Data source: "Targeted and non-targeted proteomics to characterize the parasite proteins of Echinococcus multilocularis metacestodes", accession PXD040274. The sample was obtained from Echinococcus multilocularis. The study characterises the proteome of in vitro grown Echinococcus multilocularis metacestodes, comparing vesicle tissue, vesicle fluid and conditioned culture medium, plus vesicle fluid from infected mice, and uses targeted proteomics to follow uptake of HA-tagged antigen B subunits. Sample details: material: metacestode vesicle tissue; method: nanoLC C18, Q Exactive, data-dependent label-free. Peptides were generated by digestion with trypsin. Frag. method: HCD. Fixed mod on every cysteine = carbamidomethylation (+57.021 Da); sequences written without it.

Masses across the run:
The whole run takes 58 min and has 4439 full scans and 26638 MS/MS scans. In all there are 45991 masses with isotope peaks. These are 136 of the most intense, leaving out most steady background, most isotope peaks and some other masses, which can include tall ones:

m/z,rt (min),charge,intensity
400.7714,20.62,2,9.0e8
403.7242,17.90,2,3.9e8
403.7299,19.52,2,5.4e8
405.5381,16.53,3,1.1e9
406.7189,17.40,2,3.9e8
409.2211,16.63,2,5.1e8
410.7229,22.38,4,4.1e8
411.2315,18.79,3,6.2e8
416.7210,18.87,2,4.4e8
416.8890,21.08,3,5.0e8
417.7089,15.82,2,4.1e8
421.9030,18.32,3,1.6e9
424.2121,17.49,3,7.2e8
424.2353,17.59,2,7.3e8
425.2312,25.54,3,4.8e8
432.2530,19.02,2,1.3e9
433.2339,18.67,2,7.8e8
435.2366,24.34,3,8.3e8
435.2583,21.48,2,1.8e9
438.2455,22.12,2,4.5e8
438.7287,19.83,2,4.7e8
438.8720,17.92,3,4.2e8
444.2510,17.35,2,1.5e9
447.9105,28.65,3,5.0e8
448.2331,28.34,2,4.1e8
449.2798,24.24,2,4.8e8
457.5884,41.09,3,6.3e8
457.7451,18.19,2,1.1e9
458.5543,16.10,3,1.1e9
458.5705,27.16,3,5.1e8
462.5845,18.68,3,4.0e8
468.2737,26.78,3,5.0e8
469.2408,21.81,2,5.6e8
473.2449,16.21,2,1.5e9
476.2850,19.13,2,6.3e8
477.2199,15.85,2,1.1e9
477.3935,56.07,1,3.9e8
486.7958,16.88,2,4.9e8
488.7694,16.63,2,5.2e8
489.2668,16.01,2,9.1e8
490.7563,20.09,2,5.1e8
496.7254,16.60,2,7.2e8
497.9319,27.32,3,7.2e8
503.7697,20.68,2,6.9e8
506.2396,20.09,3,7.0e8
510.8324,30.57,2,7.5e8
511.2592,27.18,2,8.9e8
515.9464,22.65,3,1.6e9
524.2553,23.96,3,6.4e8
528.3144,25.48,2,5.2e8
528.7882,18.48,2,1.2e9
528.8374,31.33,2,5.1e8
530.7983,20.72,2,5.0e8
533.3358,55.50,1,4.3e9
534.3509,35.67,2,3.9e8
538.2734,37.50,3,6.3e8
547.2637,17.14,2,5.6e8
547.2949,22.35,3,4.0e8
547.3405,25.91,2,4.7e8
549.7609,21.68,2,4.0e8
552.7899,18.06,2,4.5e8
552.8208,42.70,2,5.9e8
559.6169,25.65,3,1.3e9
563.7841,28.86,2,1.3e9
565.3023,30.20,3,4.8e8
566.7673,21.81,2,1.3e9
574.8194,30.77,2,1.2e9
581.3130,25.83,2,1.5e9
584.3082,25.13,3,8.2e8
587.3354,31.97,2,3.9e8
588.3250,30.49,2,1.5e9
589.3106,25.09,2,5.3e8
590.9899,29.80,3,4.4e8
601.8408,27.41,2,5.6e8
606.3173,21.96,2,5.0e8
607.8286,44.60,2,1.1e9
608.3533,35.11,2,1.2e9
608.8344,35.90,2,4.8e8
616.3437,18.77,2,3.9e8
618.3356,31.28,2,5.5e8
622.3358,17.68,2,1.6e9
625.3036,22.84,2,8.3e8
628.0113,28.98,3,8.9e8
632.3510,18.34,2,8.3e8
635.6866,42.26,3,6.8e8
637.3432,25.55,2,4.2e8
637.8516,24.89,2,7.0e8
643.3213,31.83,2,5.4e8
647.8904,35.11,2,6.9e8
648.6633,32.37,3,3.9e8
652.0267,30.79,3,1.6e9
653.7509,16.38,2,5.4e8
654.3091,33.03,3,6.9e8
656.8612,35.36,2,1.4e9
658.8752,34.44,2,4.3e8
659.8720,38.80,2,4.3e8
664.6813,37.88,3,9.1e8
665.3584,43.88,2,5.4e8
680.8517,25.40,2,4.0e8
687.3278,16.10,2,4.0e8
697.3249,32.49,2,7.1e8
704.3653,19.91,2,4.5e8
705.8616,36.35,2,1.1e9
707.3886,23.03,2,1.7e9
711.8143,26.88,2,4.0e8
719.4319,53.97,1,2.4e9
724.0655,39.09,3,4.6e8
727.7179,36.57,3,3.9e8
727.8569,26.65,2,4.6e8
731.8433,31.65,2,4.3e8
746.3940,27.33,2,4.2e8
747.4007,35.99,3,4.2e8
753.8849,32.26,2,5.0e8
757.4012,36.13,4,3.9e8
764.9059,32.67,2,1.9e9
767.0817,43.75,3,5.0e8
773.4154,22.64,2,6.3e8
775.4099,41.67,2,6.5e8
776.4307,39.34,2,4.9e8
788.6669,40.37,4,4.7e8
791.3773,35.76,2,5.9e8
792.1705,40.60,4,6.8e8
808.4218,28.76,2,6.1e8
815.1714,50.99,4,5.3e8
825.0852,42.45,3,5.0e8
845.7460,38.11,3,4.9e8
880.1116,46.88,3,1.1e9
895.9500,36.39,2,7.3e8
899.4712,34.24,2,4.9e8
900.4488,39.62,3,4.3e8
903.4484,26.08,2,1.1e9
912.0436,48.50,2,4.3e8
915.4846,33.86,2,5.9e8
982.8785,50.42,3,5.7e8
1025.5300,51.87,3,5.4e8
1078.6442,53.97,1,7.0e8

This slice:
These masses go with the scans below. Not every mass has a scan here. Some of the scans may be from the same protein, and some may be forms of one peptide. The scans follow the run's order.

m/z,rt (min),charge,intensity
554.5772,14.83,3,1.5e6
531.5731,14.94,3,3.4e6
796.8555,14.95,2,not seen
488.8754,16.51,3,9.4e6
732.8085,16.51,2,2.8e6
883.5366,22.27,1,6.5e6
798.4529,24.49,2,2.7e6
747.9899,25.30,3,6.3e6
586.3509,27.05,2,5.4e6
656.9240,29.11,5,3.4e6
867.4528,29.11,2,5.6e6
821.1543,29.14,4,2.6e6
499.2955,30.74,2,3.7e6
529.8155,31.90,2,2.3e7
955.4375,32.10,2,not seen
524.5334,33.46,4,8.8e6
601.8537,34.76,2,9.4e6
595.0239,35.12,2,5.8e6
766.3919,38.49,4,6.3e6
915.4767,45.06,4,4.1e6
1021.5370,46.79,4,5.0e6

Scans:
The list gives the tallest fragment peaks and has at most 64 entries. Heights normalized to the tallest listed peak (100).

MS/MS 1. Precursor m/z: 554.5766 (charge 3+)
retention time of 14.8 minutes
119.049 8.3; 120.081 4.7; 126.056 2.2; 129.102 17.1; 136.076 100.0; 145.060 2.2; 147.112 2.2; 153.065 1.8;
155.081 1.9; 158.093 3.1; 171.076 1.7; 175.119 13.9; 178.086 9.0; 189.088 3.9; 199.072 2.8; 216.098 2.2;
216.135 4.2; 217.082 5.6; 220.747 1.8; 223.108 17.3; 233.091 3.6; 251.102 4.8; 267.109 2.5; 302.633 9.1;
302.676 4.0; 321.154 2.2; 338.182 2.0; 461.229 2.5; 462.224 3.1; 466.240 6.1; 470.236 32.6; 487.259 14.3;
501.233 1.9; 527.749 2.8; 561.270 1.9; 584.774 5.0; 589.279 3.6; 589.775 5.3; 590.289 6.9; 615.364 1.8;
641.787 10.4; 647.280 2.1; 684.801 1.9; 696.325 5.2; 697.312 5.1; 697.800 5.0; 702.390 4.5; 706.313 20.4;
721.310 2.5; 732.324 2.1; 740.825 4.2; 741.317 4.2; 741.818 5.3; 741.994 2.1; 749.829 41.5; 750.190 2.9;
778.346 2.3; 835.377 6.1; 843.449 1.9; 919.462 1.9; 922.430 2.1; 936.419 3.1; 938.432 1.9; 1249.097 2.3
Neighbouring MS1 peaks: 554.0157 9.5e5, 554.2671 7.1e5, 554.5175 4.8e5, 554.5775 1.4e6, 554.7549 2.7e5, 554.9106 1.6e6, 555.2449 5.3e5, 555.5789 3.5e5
Annotated peaks: 175.119 y1 +R, 338.182 y2 +Y, 466.240 y3 +Q, 696.325 y5 +TE, 470.236 y7^2+ +SR, 527.749 y8^2+ +D, 584.774 y9^2+ +N, 641.787 y10^2+ +N, 706.313 y11^2+ +E, 749.829 y12^2+ +S, 251.102 b2 +YS, 158.093 y1-17, 321.154 y2-17, 922.430 y7-17, 461.229 y7-18^2+, 697.312 y11-18^2+, 697.800 y11-17^2+, 740.825 y12-18^2+, 741.317 y12-17^2+, 233.091 b2-18, 223.108 a2, 189.088 int(SE-28), 199.072 int(SE-18), 217.082 int(SE), 136.076 imm Y, 741.818 y12-17^2+ isotope
Possible peptides:
1. YSENNDSRTEQYR (0.99)
Source protein: Heterolocus tagous nuclear ribonucleoprotein A2 (EmuJ_000762600, A0A068YCY1)

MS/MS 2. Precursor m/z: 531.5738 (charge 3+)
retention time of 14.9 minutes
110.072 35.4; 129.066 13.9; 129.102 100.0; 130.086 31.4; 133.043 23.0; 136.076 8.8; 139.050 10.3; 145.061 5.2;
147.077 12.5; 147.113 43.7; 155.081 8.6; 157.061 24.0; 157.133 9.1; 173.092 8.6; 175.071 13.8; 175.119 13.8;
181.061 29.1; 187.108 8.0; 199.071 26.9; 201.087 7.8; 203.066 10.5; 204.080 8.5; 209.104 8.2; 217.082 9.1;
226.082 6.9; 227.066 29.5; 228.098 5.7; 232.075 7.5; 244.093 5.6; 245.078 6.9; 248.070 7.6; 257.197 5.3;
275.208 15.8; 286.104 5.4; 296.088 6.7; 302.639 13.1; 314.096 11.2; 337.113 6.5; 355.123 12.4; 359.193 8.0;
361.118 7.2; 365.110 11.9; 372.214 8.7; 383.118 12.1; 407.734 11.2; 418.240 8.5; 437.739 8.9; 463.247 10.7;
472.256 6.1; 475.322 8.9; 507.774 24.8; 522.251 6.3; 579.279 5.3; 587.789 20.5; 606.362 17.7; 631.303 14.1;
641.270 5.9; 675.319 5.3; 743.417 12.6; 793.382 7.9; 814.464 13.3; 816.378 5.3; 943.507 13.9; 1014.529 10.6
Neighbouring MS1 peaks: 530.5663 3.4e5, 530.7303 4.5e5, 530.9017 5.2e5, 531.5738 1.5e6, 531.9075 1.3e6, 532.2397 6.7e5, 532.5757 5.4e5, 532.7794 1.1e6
Annotated peaks: 147.113 y1 +K, 275.208 y2 +K, 475.322 y4 +TV, 606.362 y5 +M, 743.417 y6 +H, 372.214 y6^2+, 814.464 y7 +A, 407.734 y7^2+, 943.507 y8 +E, 472.256 y8^2+, 1014.529 y9 +A, 507.774 y9^2+, 587.789 y10^2+ +C, 631.303 y11^2+ +S, 245.078 b2 +ED, 129.102 y1-18, 130.086 y1-17, 257.197 y2-18, 463.247 y8-18^2+, 579.279 y10-17^2+, 227.066 b2-18, 314.096 b3-18, 217.082 a2, 147.077 int(SS-28), 157.061 int(SS-18), 173.092 int(AE-28), 175.071 int(SS), 201.087 int(AE), 203.066 int(DS), 204.080 int(CA-28), 209.104 int(AH), 232.075 int(CA), 248.070 int(SC), 361.118 int(CAE), 110.072 imm H, 133.043 imm C(cam)
Possible peptides:
1. EDSSCAEAHMTVKK (0.99)
Source protein: Heterolocus tagous nuclear ribonucleoprotein A2 (EmuJ_000762600, A0A068YCY1)

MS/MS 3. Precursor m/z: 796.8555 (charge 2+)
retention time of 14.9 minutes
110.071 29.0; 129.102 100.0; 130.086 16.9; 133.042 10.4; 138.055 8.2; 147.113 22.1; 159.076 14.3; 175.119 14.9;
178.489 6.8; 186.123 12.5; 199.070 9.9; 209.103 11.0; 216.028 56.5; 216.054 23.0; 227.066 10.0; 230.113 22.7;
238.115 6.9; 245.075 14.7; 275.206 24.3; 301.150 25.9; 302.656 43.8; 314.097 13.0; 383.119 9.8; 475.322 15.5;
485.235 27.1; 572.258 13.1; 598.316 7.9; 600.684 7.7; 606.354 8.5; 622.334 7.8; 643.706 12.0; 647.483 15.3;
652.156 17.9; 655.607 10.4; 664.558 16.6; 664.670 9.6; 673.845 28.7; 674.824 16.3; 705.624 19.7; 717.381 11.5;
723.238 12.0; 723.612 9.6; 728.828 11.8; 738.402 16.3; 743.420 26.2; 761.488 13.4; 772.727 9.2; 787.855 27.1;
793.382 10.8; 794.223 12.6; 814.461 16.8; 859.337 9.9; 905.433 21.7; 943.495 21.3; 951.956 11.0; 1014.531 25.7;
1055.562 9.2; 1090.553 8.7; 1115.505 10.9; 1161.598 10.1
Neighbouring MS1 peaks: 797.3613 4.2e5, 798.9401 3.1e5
The same neutral mass as scan 2, in a different charge state and at about the same time. The peaks in common include scan 2's y1, y2, y4, y5, y6, y7, y8 and y9.
Annotated peaks: 147.113 y1 +K, 275.206 y2 +K, 475.322 y4 +TV, 606.354 y5 +M, 743.420 y6 +H, 814.461 y7 +A, 943.495 y8 +E, 1014.531 y9 +A, 674.824 y12^2+ +SSC, 245.075 b2 +ED, 129.102 y1-18, 130.086 y1-17, 227.066 b2-18, 314.097 b3-18, 787.855 precursor-18^2+, 110.071 imm H, 133.042 imm C(cam)
Possible peptides:
1. EDSSCAEAHMTVKK (0.99)
Source protein: Heterolocus tagous nuclear ribonucleoprotein A2 (EmuJ_000762600, A0A068YCY1)

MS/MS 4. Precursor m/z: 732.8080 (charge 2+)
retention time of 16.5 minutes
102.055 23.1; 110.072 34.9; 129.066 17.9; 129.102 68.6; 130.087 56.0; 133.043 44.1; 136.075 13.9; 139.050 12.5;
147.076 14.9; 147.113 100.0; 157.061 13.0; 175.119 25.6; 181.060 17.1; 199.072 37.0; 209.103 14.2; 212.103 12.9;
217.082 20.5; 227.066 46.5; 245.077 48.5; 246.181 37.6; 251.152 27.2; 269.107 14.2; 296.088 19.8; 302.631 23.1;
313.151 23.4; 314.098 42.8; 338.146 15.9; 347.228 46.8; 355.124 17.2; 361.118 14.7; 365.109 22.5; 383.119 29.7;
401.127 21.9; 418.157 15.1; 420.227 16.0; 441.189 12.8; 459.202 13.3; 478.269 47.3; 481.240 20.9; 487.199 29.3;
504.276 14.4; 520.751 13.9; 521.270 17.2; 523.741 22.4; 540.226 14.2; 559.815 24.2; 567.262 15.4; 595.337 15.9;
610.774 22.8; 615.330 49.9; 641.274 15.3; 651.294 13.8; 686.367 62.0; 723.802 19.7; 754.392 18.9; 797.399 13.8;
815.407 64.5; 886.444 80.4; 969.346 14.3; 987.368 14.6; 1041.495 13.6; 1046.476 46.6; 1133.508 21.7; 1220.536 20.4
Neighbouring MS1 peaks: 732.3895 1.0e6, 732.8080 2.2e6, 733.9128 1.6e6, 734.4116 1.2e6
Compared with scan 3, this peptide measures about 128.10 Da lighter. Shared peaks include scan 3's b2 and y1. Shifted by that mass: that scan's y4 to 347.228 (y3 here), y5 to 478.269 (y4 here), y6 to 615.330 (y5 here), y7 to 686.367 (y6 here), y8 to 815.407 (y7 here).
Annotated peaks: 147.113 y1 +K, 246.181 y2 +V, 347.228 y3 +T, 478.269 y4 +M, 615.330 y5 +H, 686.367 y6 +A, 815.407 y7 +E, 886.444 y8 +A, 1046.476 y9 +C, 523.741 y9^2+, 1133.508 y10 +S, 567.262 y10^2+, 1220.536 y11 +S, 610.774 y11^2+, 245.077 b2 +ED, 129.102 y1-18, 130.087 y1-17, 797.399 y7-18, 227.066 b2-18, 314.098 b3-18, 401.127 b4-18, 102.055 a1, 217.082 a2, 723.802 precursor-18^2+, 209.103 int(AH), 269.107 int(HM), 338.146 int(EAH), 361.118 int(CAE), 441.189 int(AHMT), 110.072 imm H, 133.043 imm C(cam)
Possible peptides:
1. EDSSCAEAHMTVK (0.99)
Source protein: Heterolocus tagous nuclear ribonucleoprotein A2 (EmuJ_000762600, A0A068YCY1)

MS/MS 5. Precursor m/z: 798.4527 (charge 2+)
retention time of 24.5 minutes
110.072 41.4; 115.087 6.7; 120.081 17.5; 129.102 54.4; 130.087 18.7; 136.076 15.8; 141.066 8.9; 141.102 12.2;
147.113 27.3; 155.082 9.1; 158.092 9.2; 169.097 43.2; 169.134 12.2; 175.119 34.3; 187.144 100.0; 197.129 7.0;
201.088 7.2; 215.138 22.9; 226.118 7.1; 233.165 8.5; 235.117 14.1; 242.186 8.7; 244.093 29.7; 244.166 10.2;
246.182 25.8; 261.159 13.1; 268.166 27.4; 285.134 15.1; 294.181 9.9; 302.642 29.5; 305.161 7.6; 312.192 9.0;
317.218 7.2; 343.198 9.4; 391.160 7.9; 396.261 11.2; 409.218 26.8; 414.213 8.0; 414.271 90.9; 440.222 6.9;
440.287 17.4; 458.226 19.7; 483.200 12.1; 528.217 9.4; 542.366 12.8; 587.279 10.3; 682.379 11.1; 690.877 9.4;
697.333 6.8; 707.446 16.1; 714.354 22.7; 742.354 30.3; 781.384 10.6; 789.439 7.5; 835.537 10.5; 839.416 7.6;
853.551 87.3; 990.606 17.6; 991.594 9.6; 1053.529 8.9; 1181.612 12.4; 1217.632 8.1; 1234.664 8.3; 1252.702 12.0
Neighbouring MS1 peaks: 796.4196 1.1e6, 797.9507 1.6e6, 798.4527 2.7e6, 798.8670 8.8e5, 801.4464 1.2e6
Annotated peaks: 147.113 y1 +K, 246.182 y2 +V, 317.218 y3 +A, 414.271 y4 +P, 542.366 y5 +K, 853.551 y8 +PTL, 990.606 y9 +H, 1252.702 y11 +DF, 690.877 y12^2+ +Q, 215.138 b2 +TI, 343.198 b3 +Q, 458.226 b4 +D, 742.354 b6 +FH, 839.416 b7 +P, 1053.529 b9 +TL, 1181.612 b10 +K, 129.102 y1-18, 130.087 y1-17, 396.261 y4-18, 835.537 y8-18, 682.379 y12-17^2+, 197.129 b2-18, 440.222 b4-18, 587.279 b5-18, 187.144 a2, 714.354 a6, 789.439 precursor-17^2+, 141.102 int(PA-28), 169.097 int(PA), 235.117 int(HP), 242.186 int(LK), 244.093 int(QD), 268.166 int(PAV), 285.134 int(FH), 294.181 int(PTL-18), 312.192 int(PTL), 391.160 int(QDF), 440.287 int(PTLK), 528.217 int(QDFH), 110.072 imm H, 120.081 imm F
Possible peptides:
1. TIQDFHPTLKPAVK at M+1 (0.99)
Source protein: Metal dependent protein hydrolase (EmuJ_001092000, A0A068YLV6)

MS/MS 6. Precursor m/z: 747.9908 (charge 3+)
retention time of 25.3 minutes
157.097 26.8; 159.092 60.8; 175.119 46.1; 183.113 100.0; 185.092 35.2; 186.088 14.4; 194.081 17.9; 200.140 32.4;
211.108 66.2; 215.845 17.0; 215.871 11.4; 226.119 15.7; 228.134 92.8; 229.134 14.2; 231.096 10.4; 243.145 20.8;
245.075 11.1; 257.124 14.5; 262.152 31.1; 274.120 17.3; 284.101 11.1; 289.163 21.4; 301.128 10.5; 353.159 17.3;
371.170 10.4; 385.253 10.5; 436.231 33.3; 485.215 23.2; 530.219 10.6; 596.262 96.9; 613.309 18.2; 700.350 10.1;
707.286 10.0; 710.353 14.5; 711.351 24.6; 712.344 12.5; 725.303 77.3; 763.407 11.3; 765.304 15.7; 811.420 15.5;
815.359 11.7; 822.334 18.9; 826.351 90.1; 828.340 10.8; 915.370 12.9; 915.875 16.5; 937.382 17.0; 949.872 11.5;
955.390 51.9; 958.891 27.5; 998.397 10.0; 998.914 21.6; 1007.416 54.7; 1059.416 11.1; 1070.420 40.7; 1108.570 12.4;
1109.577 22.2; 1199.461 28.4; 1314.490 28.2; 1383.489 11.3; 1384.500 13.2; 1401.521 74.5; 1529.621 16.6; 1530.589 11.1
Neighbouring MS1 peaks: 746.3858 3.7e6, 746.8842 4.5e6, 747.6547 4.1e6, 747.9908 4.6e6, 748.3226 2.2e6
Annotated peaks: 175.119 y1 +R, 289.163 y2 +N, 436.231 y3 +F, 596.262 y4 +C, 725.303 y5 +E, 826.351 y6 +T, 955.390 y7 +E, 1070.420 y8 +D, 1199.461 y9 +E, 1314.490 y10 +D, 1401.521 y11 +S, 1529.621 y12 +K, 822.334 y13^2+ +N, 915.370 y14^2+ +W, 958.891 y15^2+ +S, 1007.416 y16^2+ +P, 228.134 b2 +LN, 712.344 b6, 707.286 y5-18, 937.382 y7-18, 1384.500 y11-17, 211.108 b2-17, 200.140 a2, 157.097 int(PS-28), 185.092 int(PS), 231.096 int(ET), 243.145 int(NK), 245.075 int(DE), 274.120 int(SW), 301.128 int(WN), 353.159 int(PSW-18), 371.170 int(PSW), 485.215 int(NPSW), 613.309 int(PSWNK), 159.092 imm W, 915.875 y14^2+ isotope
Possible peptides:
1. LNPSWNKSDEDETECFNR at M+1 (0.99)
Source protein: Metal dependent protein hydrolase (EmuJ_001092000, A0A068YLV6)

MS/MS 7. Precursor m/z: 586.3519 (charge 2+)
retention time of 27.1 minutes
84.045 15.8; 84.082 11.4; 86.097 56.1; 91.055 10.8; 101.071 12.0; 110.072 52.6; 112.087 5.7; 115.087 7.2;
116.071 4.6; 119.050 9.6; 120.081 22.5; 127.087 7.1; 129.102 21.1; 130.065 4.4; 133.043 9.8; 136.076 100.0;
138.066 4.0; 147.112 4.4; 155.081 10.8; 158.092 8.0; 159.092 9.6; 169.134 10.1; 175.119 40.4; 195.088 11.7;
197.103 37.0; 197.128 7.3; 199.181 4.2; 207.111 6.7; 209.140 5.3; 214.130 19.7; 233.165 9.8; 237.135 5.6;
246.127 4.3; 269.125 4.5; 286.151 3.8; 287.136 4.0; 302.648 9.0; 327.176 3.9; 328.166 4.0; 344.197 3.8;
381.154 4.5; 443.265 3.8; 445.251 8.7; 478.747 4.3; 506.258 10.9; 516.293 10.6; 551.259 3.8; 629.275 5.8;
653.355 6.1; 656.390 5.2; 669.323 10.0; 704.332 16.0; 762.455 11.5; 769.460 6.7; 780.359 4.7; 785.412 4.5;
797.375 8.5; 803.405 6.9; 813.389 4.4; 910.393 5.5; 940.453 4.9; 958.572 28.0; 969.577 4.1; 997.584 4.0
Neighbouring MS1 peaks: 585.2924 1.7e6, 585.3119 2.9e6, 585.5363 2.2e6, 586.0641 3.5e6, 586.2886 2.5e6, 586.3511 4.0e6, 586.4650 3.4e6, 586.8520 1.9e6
Annotated peaks: 175.119 y1 +R, 762.455 y6, 958.572 y8 +PV, 214.130 b2 +GR, 656.390 b6, 997.584 b9 +IVE, 158.092 y1-17, 286.151 y2-18, 287.136 y2-17, 197.103 b2-17, 344.197 int(PVF), 443.265 int(PVFV), 84.045 imm E-18, 86.097 imm L/I, 112.087 imm R-17, 120.081 imm F
Possible peptides:
1. GRPVFVIVER (0.99)
Source protein: Metal dependent protein hydrolase (EmuJ_001092000, A0A068YLV6)

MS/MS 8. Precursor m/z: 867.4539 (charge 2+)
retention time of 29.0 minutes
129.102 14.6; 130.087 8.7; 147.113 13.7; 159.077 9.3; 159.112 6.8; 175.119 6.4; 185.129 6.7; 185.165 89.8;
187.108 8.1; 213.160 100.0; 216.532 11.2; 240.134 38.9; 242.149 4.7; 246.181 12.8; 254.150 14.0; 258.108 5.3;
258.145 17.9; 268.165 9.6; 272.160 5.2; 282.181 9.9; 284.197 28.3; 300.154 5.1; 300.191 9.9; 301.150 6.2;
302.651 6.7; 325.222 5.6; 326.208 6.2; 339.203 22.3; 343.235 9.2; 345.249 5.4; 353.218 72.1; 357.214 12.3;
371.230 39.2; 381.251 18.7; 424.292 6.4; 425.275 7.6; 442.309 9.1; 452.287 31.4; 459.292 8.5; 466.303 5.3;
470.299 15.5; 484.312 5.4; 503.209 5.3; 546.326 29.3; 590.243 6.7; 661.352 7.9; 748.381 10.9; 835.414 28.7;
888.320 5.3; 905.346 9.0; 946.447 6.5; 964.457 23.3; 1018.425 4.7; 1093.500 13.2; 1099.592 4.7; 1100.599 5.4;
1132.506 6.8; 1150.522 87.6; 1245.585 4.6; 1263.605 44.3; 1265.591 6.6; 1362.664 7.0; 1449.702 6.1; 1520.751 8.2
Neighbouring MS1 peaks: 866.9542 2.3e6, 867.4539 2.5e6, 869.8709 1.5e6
Annotated peaks: 147.113 y1 +K, 246.181 y2 +V, 345.249 y3 +V, 459.292 y4 +N, 546.326 y5 +S, 661.352 y6 +D, 748.381 y7 +S, 835.414 y8 +S, 964.457 y9 +E, 1093.500 y10 +E, 1150.522 y11 +G, 1263.605 y12 +L, 1362.664 y13 +V, 1449.702 y14 +S, 1520.751 y15 +A, 213.160 b2 +VI, 284.197 b3 +A, 371.230 b4 +S, 470.299 b5 +V, 129.102 y1-18, 130.087 y1-17, 946.447 y9-18, 1132.506 y11-18, 1245.585 y12-18, 353.218 b4-18, 452.287 b5-18, 185.165 a2, 343.235 a4, 159.077 int(AS), 159.112 int(SV-28), 185.129 int(IA), 187.108 int(SV), 240.134 int(ASV-18), 254.150 int(IAS-18), 258.145 int(ASV), 272.160 int(IAS), 282.181 int(SVL-18), 300.154 int(LGE), 300.191 int(SVL), 301.150 int(SNV), 357.214 int(SVLG)
Possible peptides:
1. VIASVLGEESSDSNVVK at M+1 (0.99)
Source protein: Metal dependent protein hydrolase (EmuJ_001092000, A0A068YLV6)

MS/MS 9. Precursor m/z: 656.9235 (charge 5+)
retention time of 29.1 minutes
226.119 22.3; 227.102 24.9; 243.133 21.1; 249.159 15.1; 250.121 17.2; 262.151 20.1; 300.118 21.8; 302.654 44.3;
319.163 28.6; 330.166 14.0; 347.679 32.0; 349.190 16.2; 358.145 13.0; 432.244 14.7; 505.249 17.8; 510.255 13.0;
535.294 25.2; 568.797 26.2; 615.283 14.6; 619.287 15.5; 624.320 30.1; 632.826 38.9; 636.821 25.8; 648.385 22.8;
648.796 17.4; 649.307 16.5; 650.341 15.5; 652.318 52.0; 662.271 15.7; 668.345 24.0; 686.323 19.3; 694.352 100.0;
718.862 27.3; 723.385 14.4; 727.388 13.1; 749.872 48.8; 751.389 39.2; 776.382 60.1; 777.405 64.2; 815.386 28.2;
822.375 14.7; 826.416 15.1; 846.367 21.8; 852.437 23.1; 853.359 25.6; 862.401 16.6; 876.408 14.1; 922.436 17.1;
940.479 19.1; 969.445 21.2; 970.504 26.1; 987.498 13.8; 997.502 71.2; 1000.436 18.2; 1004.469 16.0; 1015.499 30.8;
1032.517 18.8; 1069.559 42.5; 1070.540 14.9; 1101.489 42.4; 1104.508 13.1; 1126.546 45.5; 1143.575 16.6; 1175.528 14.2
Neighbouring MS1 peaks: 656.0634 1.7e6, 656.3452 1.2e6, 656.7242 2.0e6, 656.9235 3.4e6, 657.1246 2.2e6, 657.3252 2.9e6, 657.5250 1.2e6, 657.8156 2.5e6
Annotated peaks: 319.163 y3 +DGK, 432.244 y4 +I, 568.797 y10^2+, 632.826 y11^2+ +Q, 668.345 y12^2+ +A, 718.862 y13^2+ +T, 776.382 y14^2+ +D, 1004.469 y18^2+, 505.249 b5, 652.318 b6 +F, 751.389 b7 +V, 852.437 b8 +T, 1015.499 b9 +Y, 1143.575 b10 +K, 636.821 b11^2+ +E, 749.872 b13^2+ +PE, 815.386 b14^2+ +M, 922.436 b16^2+ +VD, 615.283 b16^3+, 624.320 y11-17^2+, 997.502 b9-18, 1126.546 b10-17, 987.498 a9, 227.102 int(EP), 243.133 int(EI), 358.145 int(PEM)
Possible peptides:
1. SRGFGFVTYKEPEMVDTAQANRPHEIDGK at M+1 (0.99)
Source protein: Heterolocus tagous nuclear ribonucleoprotein A2 (EmuJ_000762600, A0A068YCY1)

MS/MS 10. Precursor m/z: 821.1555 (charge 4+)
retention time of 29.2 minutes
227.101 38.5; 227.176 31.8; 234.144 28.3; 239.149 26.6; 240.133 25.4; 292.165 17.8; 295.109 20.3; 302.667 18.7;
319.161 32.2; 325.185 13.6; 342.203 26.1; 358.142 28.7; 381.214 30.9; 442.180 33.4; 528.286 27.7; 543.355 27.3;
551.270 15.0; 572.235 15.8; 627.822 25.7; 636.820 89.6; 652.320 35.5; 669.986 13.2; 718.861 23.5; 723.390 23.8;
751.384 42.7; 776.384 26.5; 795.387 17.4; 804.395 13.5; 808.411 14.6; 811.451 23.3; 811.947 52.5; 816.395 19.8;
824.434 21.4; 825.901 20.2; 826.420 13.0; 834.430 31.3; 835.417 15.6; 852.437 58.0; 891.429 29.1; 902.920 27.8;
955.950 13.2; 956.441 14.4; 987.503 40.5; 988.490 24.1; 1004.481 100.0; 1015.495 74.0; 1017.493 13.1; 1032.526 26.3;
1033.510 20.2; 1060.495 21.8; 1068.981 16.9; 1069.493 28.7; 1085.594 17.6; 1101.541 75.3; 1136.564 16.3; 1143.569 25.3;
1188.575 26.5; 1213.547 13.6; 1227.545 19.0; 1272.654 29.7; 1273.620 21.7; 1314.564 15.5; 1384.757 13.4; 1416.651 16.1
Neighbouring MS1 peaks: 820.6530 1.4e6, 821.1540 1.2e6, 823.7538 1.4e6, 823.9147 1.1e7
Annotated peaks: 319.161 y3 +DGK, 795.387 y7, 1136.564 y10 +ANR, 718.861 y13^2+ +TAQ, 776.384 y14^2+ +D, 825.901 y15^2+ +V, 891.429 y16^2+ +M, 955.950 y17^2+ +E, 1004.481 y18^2+ +P, 669.986 y18^3+, 1068.981 y19^2+ +E, 652.320 b6, 751.384 b7 +V, 852.437 b8 +T, 1015.495 b9 +Y, 1272.654 b11 +KE, 636.820 b11^2+, 1060.495 y19-17^2+, 834.430 b8-18, 835.417 b8-17, 627.822 b11-18^2+, 723.390 a7, 824.434 a8, 987.503 a9, 816.395 precursor-17^4+, 227.101 int(EP), 292.165 int(YK), 358.142 int(PEM), 572.235 int(PEMVD)
Possible peptides:
1. SRGFGFVTYKEPEMVDTAQANRPHEIDGK at M+2 (0.99)
Source protein: Heterolocus tagous nuclear ribonucleoprotein A2 (EmuJ_000762600, A0A068YCY1)

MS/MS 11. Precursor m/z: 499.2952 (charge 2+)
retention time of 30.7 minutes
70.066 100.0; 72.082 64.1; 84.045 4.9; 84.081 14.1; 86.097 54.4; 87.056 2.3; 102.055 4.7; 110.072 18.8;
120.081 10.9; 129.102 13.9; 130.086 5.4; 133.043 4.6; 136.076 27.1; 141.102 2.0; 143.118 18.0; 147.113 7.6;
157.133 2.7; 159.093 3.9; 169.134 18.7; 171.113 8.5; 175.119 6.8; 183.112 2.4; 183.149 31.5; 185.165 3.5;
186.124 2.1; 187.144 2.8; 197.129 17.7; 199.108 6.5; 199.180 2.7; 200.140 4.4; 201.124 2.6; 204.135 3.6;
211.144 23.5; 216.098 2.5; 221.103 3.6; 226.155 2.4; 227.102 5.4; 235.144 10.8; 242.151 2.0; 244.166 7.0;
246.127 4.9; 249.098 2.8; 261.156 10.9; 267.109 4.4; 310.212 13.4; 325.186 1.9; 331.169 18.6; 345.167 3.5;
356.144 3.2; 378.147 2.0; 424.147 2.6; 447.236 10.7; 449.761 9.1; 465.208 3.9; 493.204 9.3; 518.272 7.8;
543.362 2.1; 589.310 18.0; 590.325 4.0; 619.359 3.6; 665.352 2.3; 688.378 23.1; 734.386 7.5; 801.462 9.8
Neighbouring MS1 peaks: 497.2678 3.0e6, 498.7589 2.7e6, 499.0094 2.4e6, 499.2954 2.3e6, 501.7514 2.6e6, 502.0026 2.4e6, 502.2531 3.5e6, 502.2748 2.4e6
Annotated peaks: 147.113 y1 +K, 204.135 y2 +G, 261.156 y3 +G, 447.236 y4 +W, 518.272 y5 +A, 589.310 y6 +A, 688.378 y7 +V, 801.462 y8 +L, 449.761 y9^2+ +P, 197.129 b2 +VP, 310.212 b3 +L, 129.102 y1-18, 130.086 y1-17, 186.124 y2-18, 169.134 a2, 143.118 int(VA-28), 171.113 int(VA), 183.149 int(PL-28), 211.144 int(PL), 242.151 int(VAA), 70.066 imm P, 72.082 imm V, 84.081 imm K-17, 86.097 imm L/I, 159.093 imm W
Possible peptides:
1. VPLVAAWGGK (0.99)
Source protein: Metal dependent protein hydrolase (EmuJ_001092000, A0A068YLV6)

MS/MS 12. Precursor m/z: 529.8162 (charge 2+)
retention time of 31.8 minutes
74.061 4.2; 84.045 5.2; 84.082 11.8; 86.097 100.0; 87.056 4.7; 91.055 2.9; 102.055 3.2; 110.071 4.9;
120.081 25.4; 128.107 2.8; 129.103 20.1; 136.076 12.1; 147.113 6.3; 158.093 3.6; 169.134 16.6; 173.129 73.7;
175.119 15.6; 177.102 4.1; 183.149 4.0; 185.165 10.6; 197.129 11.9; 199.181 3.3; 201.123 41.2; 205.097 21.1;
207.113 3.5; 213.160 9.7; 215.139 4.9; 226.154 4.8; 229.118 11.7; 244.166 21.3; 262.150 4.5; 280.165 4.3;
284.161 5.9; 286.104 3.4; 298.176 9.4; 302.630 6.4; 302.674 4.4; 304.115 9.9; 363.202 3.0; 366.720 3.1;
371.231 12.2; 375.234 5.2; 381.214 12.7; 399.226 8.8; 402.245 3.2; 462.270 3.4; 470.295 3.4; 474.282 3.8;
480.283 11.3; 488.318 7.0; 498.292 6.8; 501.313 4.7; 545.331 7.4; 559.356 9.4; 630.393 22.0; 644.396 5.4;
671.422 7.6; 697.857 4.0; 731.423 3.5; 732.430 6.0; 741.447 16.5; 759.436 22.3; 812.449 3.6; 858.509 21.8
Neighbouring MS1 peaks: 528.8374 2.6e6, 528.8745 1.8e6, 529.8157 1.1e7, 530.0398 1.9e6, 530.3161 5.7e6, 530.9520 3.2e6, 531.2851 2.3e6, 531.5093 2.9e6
Annotated peaks: 175.119 y1 +R, 262.150 y2 +S, 375.234 y3 +L, 488.318 y4 +L, 559.356 y5 +A, 630.393 y6 +A, 759.436 y7 +E, 858.509 y8 +V, 201.123 b2 +SI, 158.093 y1-17, 173.129 a2, 185.165 int(IV-28), 213.160 int(IV), 229.118 int(VE), 84.045 imm E-18, 86.097 imm L/I, 102.055 imm E
Possible peptides:
1. SIVEAALLSR (0.99)
Source protein: Metal dependent protein hydrolase (EmuJ_001092000, A0A068YLV6)

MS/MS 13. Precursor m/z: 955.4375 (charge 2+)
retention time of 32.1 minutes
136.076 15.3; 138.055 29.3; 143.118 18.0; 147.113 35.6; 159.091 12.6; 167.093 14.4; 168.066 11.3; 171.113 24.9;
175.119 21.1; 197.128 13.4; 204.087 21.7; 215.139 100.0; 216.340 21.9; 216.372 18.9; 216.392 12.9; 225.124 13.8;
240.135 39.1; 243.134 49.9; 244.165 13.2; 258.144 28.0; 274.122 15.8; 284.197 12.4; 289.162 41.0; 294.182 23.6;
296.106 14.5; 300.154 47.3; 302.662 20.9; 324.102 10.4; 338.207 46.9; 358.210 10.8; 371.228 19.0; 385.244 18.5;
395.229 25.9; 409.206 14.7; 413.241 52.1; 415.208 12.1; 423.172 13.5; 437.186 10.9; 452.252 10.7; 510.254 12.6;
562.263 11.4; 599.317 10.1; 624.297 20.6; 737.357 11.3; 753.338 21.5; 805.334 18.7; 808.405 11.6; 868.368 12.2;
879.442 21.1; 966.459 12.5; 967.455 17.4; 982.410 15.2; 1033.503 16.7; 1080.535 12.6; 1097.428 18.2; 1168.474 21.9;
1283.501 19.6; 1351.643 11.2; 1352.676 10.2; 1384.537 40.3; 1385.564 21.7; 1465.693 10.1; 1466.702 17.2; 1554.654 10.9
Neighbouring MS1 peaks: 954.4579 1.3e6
Annotated peaks: 147.113 y1 +K, 294.182 y2 +F, 409.206 y3 +D, 510.254 y4 +T, 624.297 y5 +N, 753.338 y6 +E, 868.368 y7 +D, 982.410 y8 +N, 1097.428 y9 +D, 1168.474 y10 +A, 1283.501 y11 +D, 1384.537 y12 +T, 1554.654 y14 +GI, 243.134 b2 +EI, 413.241 b4 +LG, 225.124 b2-18, 338.207 b3-18, 395.229 b4-18, 215.139 a2, 385.244 a4, 143.118 int(LG-28), 171.113 int(LG), 284.197 int(ILG)
Possible peptides:
1. EILGITDADNDENTDFK (0.99)
Source protein: Metal dependent protein hydrolase (EmuJ_001092000, A0A068YLV6)

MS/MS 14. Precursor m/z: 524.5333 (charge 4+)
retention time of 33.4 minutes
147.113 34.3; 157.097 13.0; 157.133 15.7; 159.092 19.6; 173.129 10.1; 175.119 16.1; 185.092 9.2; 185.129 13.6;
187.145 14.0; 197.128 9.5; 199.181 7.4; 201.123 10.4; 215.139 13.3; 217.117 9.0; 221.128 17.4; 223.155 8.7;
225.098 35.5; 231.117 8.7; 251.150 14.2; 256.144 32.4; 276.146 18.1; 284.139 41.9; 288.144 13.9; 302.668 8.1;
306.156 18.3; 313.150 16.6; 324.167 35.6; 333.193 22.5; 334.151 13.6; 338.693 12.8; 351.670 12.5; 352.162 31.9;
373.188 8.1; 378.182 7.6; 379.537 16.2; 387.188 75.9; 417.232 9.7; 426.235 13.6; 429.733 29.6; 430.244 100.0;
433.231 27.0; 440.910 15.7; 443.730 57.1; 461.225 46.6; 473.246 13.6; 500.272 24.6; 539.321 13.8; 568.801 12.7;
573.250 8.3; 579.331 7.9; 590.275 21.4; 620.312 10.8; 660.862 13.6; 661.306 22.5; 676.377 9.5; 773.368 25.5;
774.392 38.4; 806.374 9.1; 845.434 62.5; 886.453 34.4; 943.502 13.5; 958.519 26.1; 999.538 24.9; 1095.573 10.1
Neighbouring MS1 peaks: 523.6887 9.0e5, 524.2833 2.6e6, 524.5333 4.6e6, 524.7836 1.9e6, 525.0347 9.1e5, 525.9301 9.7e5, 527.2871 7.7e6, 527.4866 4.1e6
Annotated peaks: 147.113 y1 +K, 333.193 y2 +W, 430.244 y3 +P, 590.275 y4 +C, 661.306 y5 +A, 774.392 y6 +L, 845.434 y7 +A, 958.519 y8 +L, 1095.573 y9 +H, 225.098 b2 +HS, 324.167 b3 +V, 461.225 b4 +H, 231.117 b4^2+, 351.670 b7^2+ +PSG, 773.368 b8 +A, 387.188 b8^2+, 886.453 b9 +I, 443.730 b9^2+, 999.538 b10 +L, 500.272 b10^2+, 568.801 b11^2+ +H, 379.537 b11^3+, 417.232 b12^3+ +L, 660.862 b13^2+ +A, 440.910 b13^3+, 573.250 y4-17, 306.156 b3-18, 378.182 b8-18^2+, 433.231 a4, 157.097 int(PS-28), 157.133 int(AI-28), 185.092 int(PS), 185.129 int(AI), 223.155 int(LH-28), 251.150 int(LH), 256.144 int(PW-28), 284.139 int(PW), 313.150 int(PSGA), 426.235 int(PSGAI), 539.321 int(PSGAIL), 159.092 imm W
Possible peptides:
1. HSVHPSGAILHLALACPWK at M+1 (0.99)
Source protein: Metal dependent protein hydrolase (EmuJ_001092000, A0A068YLV6)

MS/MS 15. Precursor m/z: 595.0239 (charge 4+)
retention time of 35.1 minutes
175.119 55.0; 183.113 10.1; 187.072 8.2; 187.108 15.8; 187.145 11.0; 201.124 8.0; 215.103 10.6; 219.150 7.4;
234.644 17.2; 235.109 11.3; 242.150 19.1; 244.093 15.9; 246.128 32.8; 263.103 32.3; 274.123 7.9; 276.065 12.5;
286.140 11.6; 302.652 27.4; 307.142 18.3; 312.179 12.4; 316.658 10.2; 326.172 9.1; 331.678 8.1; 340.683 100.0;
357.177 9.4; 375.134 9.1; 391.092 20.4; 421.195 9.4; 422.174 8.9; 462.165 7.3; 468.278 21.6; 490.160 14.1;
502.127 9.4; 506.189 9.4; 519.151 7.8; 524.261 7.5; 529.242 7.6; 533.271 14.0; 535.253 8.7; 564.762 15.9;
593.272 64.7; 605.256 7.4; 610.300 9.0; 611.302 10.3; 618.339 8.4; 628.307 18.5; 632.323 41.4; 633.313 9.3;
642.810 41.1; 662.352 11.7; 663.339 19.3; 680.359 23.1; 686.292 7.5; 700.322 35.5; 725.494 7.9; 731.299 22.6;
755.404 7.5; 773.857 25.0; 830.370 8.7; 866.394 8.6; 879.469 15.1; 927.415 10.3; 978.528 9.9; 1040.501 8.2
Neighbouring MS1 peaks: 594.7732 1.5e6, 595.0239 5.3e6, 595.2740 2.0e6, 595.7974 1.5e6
Annotated peaks: 175.119 y1 +R, 312.179 y2 +H, 468.278 y3 +R, 234.644 y3^2+, 680.359 y5 +PD, 340.683 y5^2+, 564.762 y9^2+, 593.272 y10^2+ +G, 642.810 y11^2+ +V, 700.322 y12^2+ +D, 773.857 y13^2+ +F, 242.150 b2 +LQ, 357.177 b3 +D, 731.299 b6 +CDV, 830.370 b7 +V, 662.352 y5-18, 663.339 y5-17, 331.678 y5-18^2+, 187.072 int(GE), 187.108 int(DV-28), 215.103 int(DV), 235.109 int(FD-28), 244.093 int(QD), 263.103 int(FD), 276.065 int(DC), 375.134 int(CDV), 391.092 int(DCD), 490.160 int(DCDV), 519.151 int(QDCD)
Possible peptides:
1. LQDCDVVFDVGGEFDPDRHR at M+1 (0.99)
Source protein: Metal dependent protein hydrolase (EmuJ_001092000, A0A068YLV6)

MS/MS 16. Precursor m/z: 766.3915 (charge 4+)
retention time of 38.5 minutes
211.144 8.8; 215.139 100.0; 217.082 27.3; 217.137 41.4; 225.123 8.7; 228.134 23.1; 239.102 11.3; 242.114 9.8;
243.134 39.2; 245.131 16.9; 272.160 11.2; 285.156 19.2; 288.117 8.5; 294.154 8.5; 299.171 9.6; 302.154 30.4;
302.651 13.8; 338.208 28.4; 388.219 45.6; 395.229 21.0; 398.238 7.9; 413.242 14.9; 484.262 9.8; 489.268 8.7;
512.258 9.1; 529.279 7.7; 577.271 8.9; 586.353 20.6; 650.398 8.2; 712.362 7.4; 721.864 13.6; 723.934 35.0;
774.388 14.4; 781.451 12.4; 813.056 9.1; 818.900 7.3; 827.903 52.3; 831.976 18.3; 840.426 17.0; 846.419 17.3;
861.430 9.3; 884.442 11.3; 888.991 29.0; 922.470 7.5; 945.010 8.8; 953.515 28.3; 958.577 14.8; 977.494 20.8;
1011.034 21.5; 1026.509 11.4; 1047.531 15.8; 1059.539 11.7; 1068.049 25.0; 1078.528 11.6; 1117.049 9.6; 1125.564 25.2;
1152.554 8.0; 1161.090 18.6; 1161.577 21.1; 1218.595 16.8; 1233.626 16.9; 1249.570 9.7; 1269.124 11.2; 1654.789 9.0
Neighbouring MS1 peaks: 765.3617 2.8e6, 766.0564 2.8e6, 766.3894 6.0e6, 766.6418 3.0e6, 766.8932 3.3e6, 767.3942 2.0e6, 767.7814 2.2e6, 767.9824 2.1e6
Annotated peaks: 958.577 y8, 586.353 y10^2+ +GR, 650.398 y11^2+ +K, 723.934 y12^2+ +F, 781.451 y13^2+ +D, 831.976 y14^2+ +T, 888.991 y15^2+ +N, 953.515 y16^2+ +E, 1011.034 y17^2+ +D, 1068.049 y18^2+ +N, 712.362 y18^3+, 1125.564 y19^2+ +D, 1161.090 y20^2+ +A, 774.388 y20^3+, 1218.595 y21^2+ +D, 1269.124 y22^2+ +T, 846.419 y22^3+, 243.134 b2 +EI, 413.242 b4 +LG, 945.010 y16-17^2+, 1059.539 y18-17^2+, 1117.049 y19-17^2+, 1152.554 y20-17^2+, 225.123 b2-18, 338.208 b3-18, 395.229 b4-18, 215.139 a2, 217.082 int(TD), 272.160 int(GIT)
Possible peptides:
1. EILGITDADNDENTDFKGRPVFVIVER (0.99)
Source protein: Metal dependent protein hydrolase (EmuJ_001092000, A0A068YLV6)

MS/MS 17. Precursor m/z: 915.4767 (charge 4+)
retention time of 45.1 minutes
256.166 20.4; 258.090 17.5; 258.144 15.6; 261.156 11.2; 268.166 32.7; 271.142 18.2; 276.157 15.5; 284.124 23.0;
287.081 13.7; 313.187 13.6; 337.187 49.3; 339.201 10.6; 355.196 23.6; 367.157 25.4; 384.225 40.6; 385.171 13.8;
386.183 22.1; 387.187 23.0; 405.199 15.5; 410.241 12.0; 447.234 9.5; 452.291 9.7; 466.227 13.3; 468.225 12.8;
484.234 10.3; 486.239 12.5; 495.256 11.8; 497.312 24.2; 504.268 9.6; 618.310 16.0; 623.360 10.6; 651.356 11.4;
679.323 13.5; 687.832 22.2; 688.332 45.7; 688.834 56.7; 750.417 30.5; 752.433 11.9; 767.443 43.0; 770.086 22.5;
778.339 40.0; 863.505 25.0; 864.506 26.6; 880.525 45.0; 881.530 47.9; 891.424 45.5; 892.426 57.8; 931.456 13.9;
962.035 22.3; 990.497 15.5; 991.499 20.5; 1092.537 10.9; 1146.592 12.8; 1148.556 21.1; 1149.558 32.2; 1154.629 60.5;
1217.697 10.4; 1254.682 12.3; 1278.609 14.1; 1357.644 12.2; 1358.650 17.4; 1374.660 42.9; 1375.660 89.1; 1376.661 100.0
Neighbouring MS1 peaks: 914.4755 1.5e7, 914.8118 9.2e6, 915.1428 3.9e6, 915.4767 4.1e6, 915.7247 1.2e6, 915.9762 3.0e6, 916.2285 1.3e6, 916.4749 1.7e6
Annotated peaks: 261.156 y3 +GGK, 447.234 y4 +W, 962.035 y18^2+, 1154.629 y21^2+ +PCK, 770.086 y21^3+, 1254.682 y23^2+ +SI, 287.081 b3-18
Possible peptides:
1. GSCETQFNLISIPCKPNLPFSNRVPLVAAWGGK at M+1 (0.55)
Source protein: Metal dependent protein hydrolase (EmuJ_001092000, A0A068YLV6), if the peptide is right

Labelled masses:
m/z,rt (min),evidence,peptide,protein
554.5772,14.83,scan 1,YSENNDSRTEQYR,Heterolocus tagous nuclear ribonucleoprotein A2 (A0A068YCY1)
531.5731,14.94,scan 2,EDSSCAEAHMTVKK,Heterolocus tagous nuclear ribonucleoprotein A2 (A0A068YCY1)
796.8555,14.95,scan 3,EDSSCAEAHMTVKK,Heterolocus tagous nuclear ribonucleoprotein A2 (A0A068YCY1)
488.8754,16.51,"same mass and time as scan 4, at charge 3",EDSSCAEAHMTVK,Heterolocus tagous nuclear ribonucleoprotein A2 (A0A068YCY1)
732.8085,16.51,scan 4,EDSSCAEAHMTVK,Heterolocus tagous nuclear ribonucleoprotein A2 (A0A068YCY1)
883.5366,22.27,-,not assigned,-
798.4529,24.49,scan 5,TIQDFHPTLKPAVK at M+1,Metal dependent protein hydrolase (A0A068YLV6)
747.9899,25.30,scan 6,LNPSWNKSDEDETECFNR at M+1,Metal dependent protein hydrolase (A0A068YLV6)
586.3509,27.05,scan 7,GRPVFVIVER,Metal dependent protein hydrolase (A0A068YLV6)
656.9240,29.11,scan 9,SRGFGFVTYKEPEMVDTAQANRPHEIDGK at M+1,Heterolocus tagous nuclear ribonucleoprotein A2 (A0A068YCY1)
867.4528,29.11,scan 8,VIASVLGEESSDSNVVK at M+1,Metal dependent protein hydrolase (A0A068YLV6)
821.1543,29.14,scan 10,SRGFGFVTYKEPEMVDTAQANRPHEIDGK at M+2,Heterolocus tagous nuclear ribonucleoprotein A2 (A0A068YCY1)
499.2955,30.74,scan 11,VPLVAAWGGK,Metal dependent protein hydrolase (A0A068YLV6)
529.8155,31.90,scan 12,SIVEAALLSR,Metal dependent protein hydrolase (A0A068YLV6)
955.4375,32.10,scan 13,EILGITDADNDENTDFK,Metal dependent protein hydrolase (A0A068YLV6)
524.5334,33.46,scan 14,HSVHPSGAILHLALACPWK at M+1,Metal dependent protein hydrolase (A0A068YLV6)
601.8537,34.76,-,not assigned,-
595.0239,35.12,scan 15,LQDCDVVFDVGGEFDPDRHR at M+1,Metal dependent protein hydrolase (A0A068YLV6)
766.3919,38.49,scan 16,EILGITDADNDENTDFKGRPVFVIVER,Metal dependent protein hydrolase (A0A068YLV6)
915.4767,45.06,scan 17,GSCETQFNLISIPCKPNLPFSNRVPLVAAWGGK at M+1 (uncertain),"Metal dependent protein hydrolase (A0A068YLV6), if the peptide is right"
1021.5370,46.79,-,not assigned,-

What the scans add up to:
- Scans 1, 2, 3, 4, 9 and 10: 4 peptides of Heterolocus tagous nuclear ribonucleoprotein A2 (EmuJ_000762600, A0A068YCY1). These scans cover residues 5-17, 57-85 and 96-109 of its 333 residues.
- Scans 5, 6, 7, 8, 11, 12, 13, 14, 15 and 16: 10 peptides of Metal dependent protein hydrolase (EmuJ_001092000, A0A068YLV6). These scans cover residues 44-63, 74-87, 102-118, 161-178, 203-231, 240-266 and 291-300 of its 346 residues. Scan 17 may belong here too.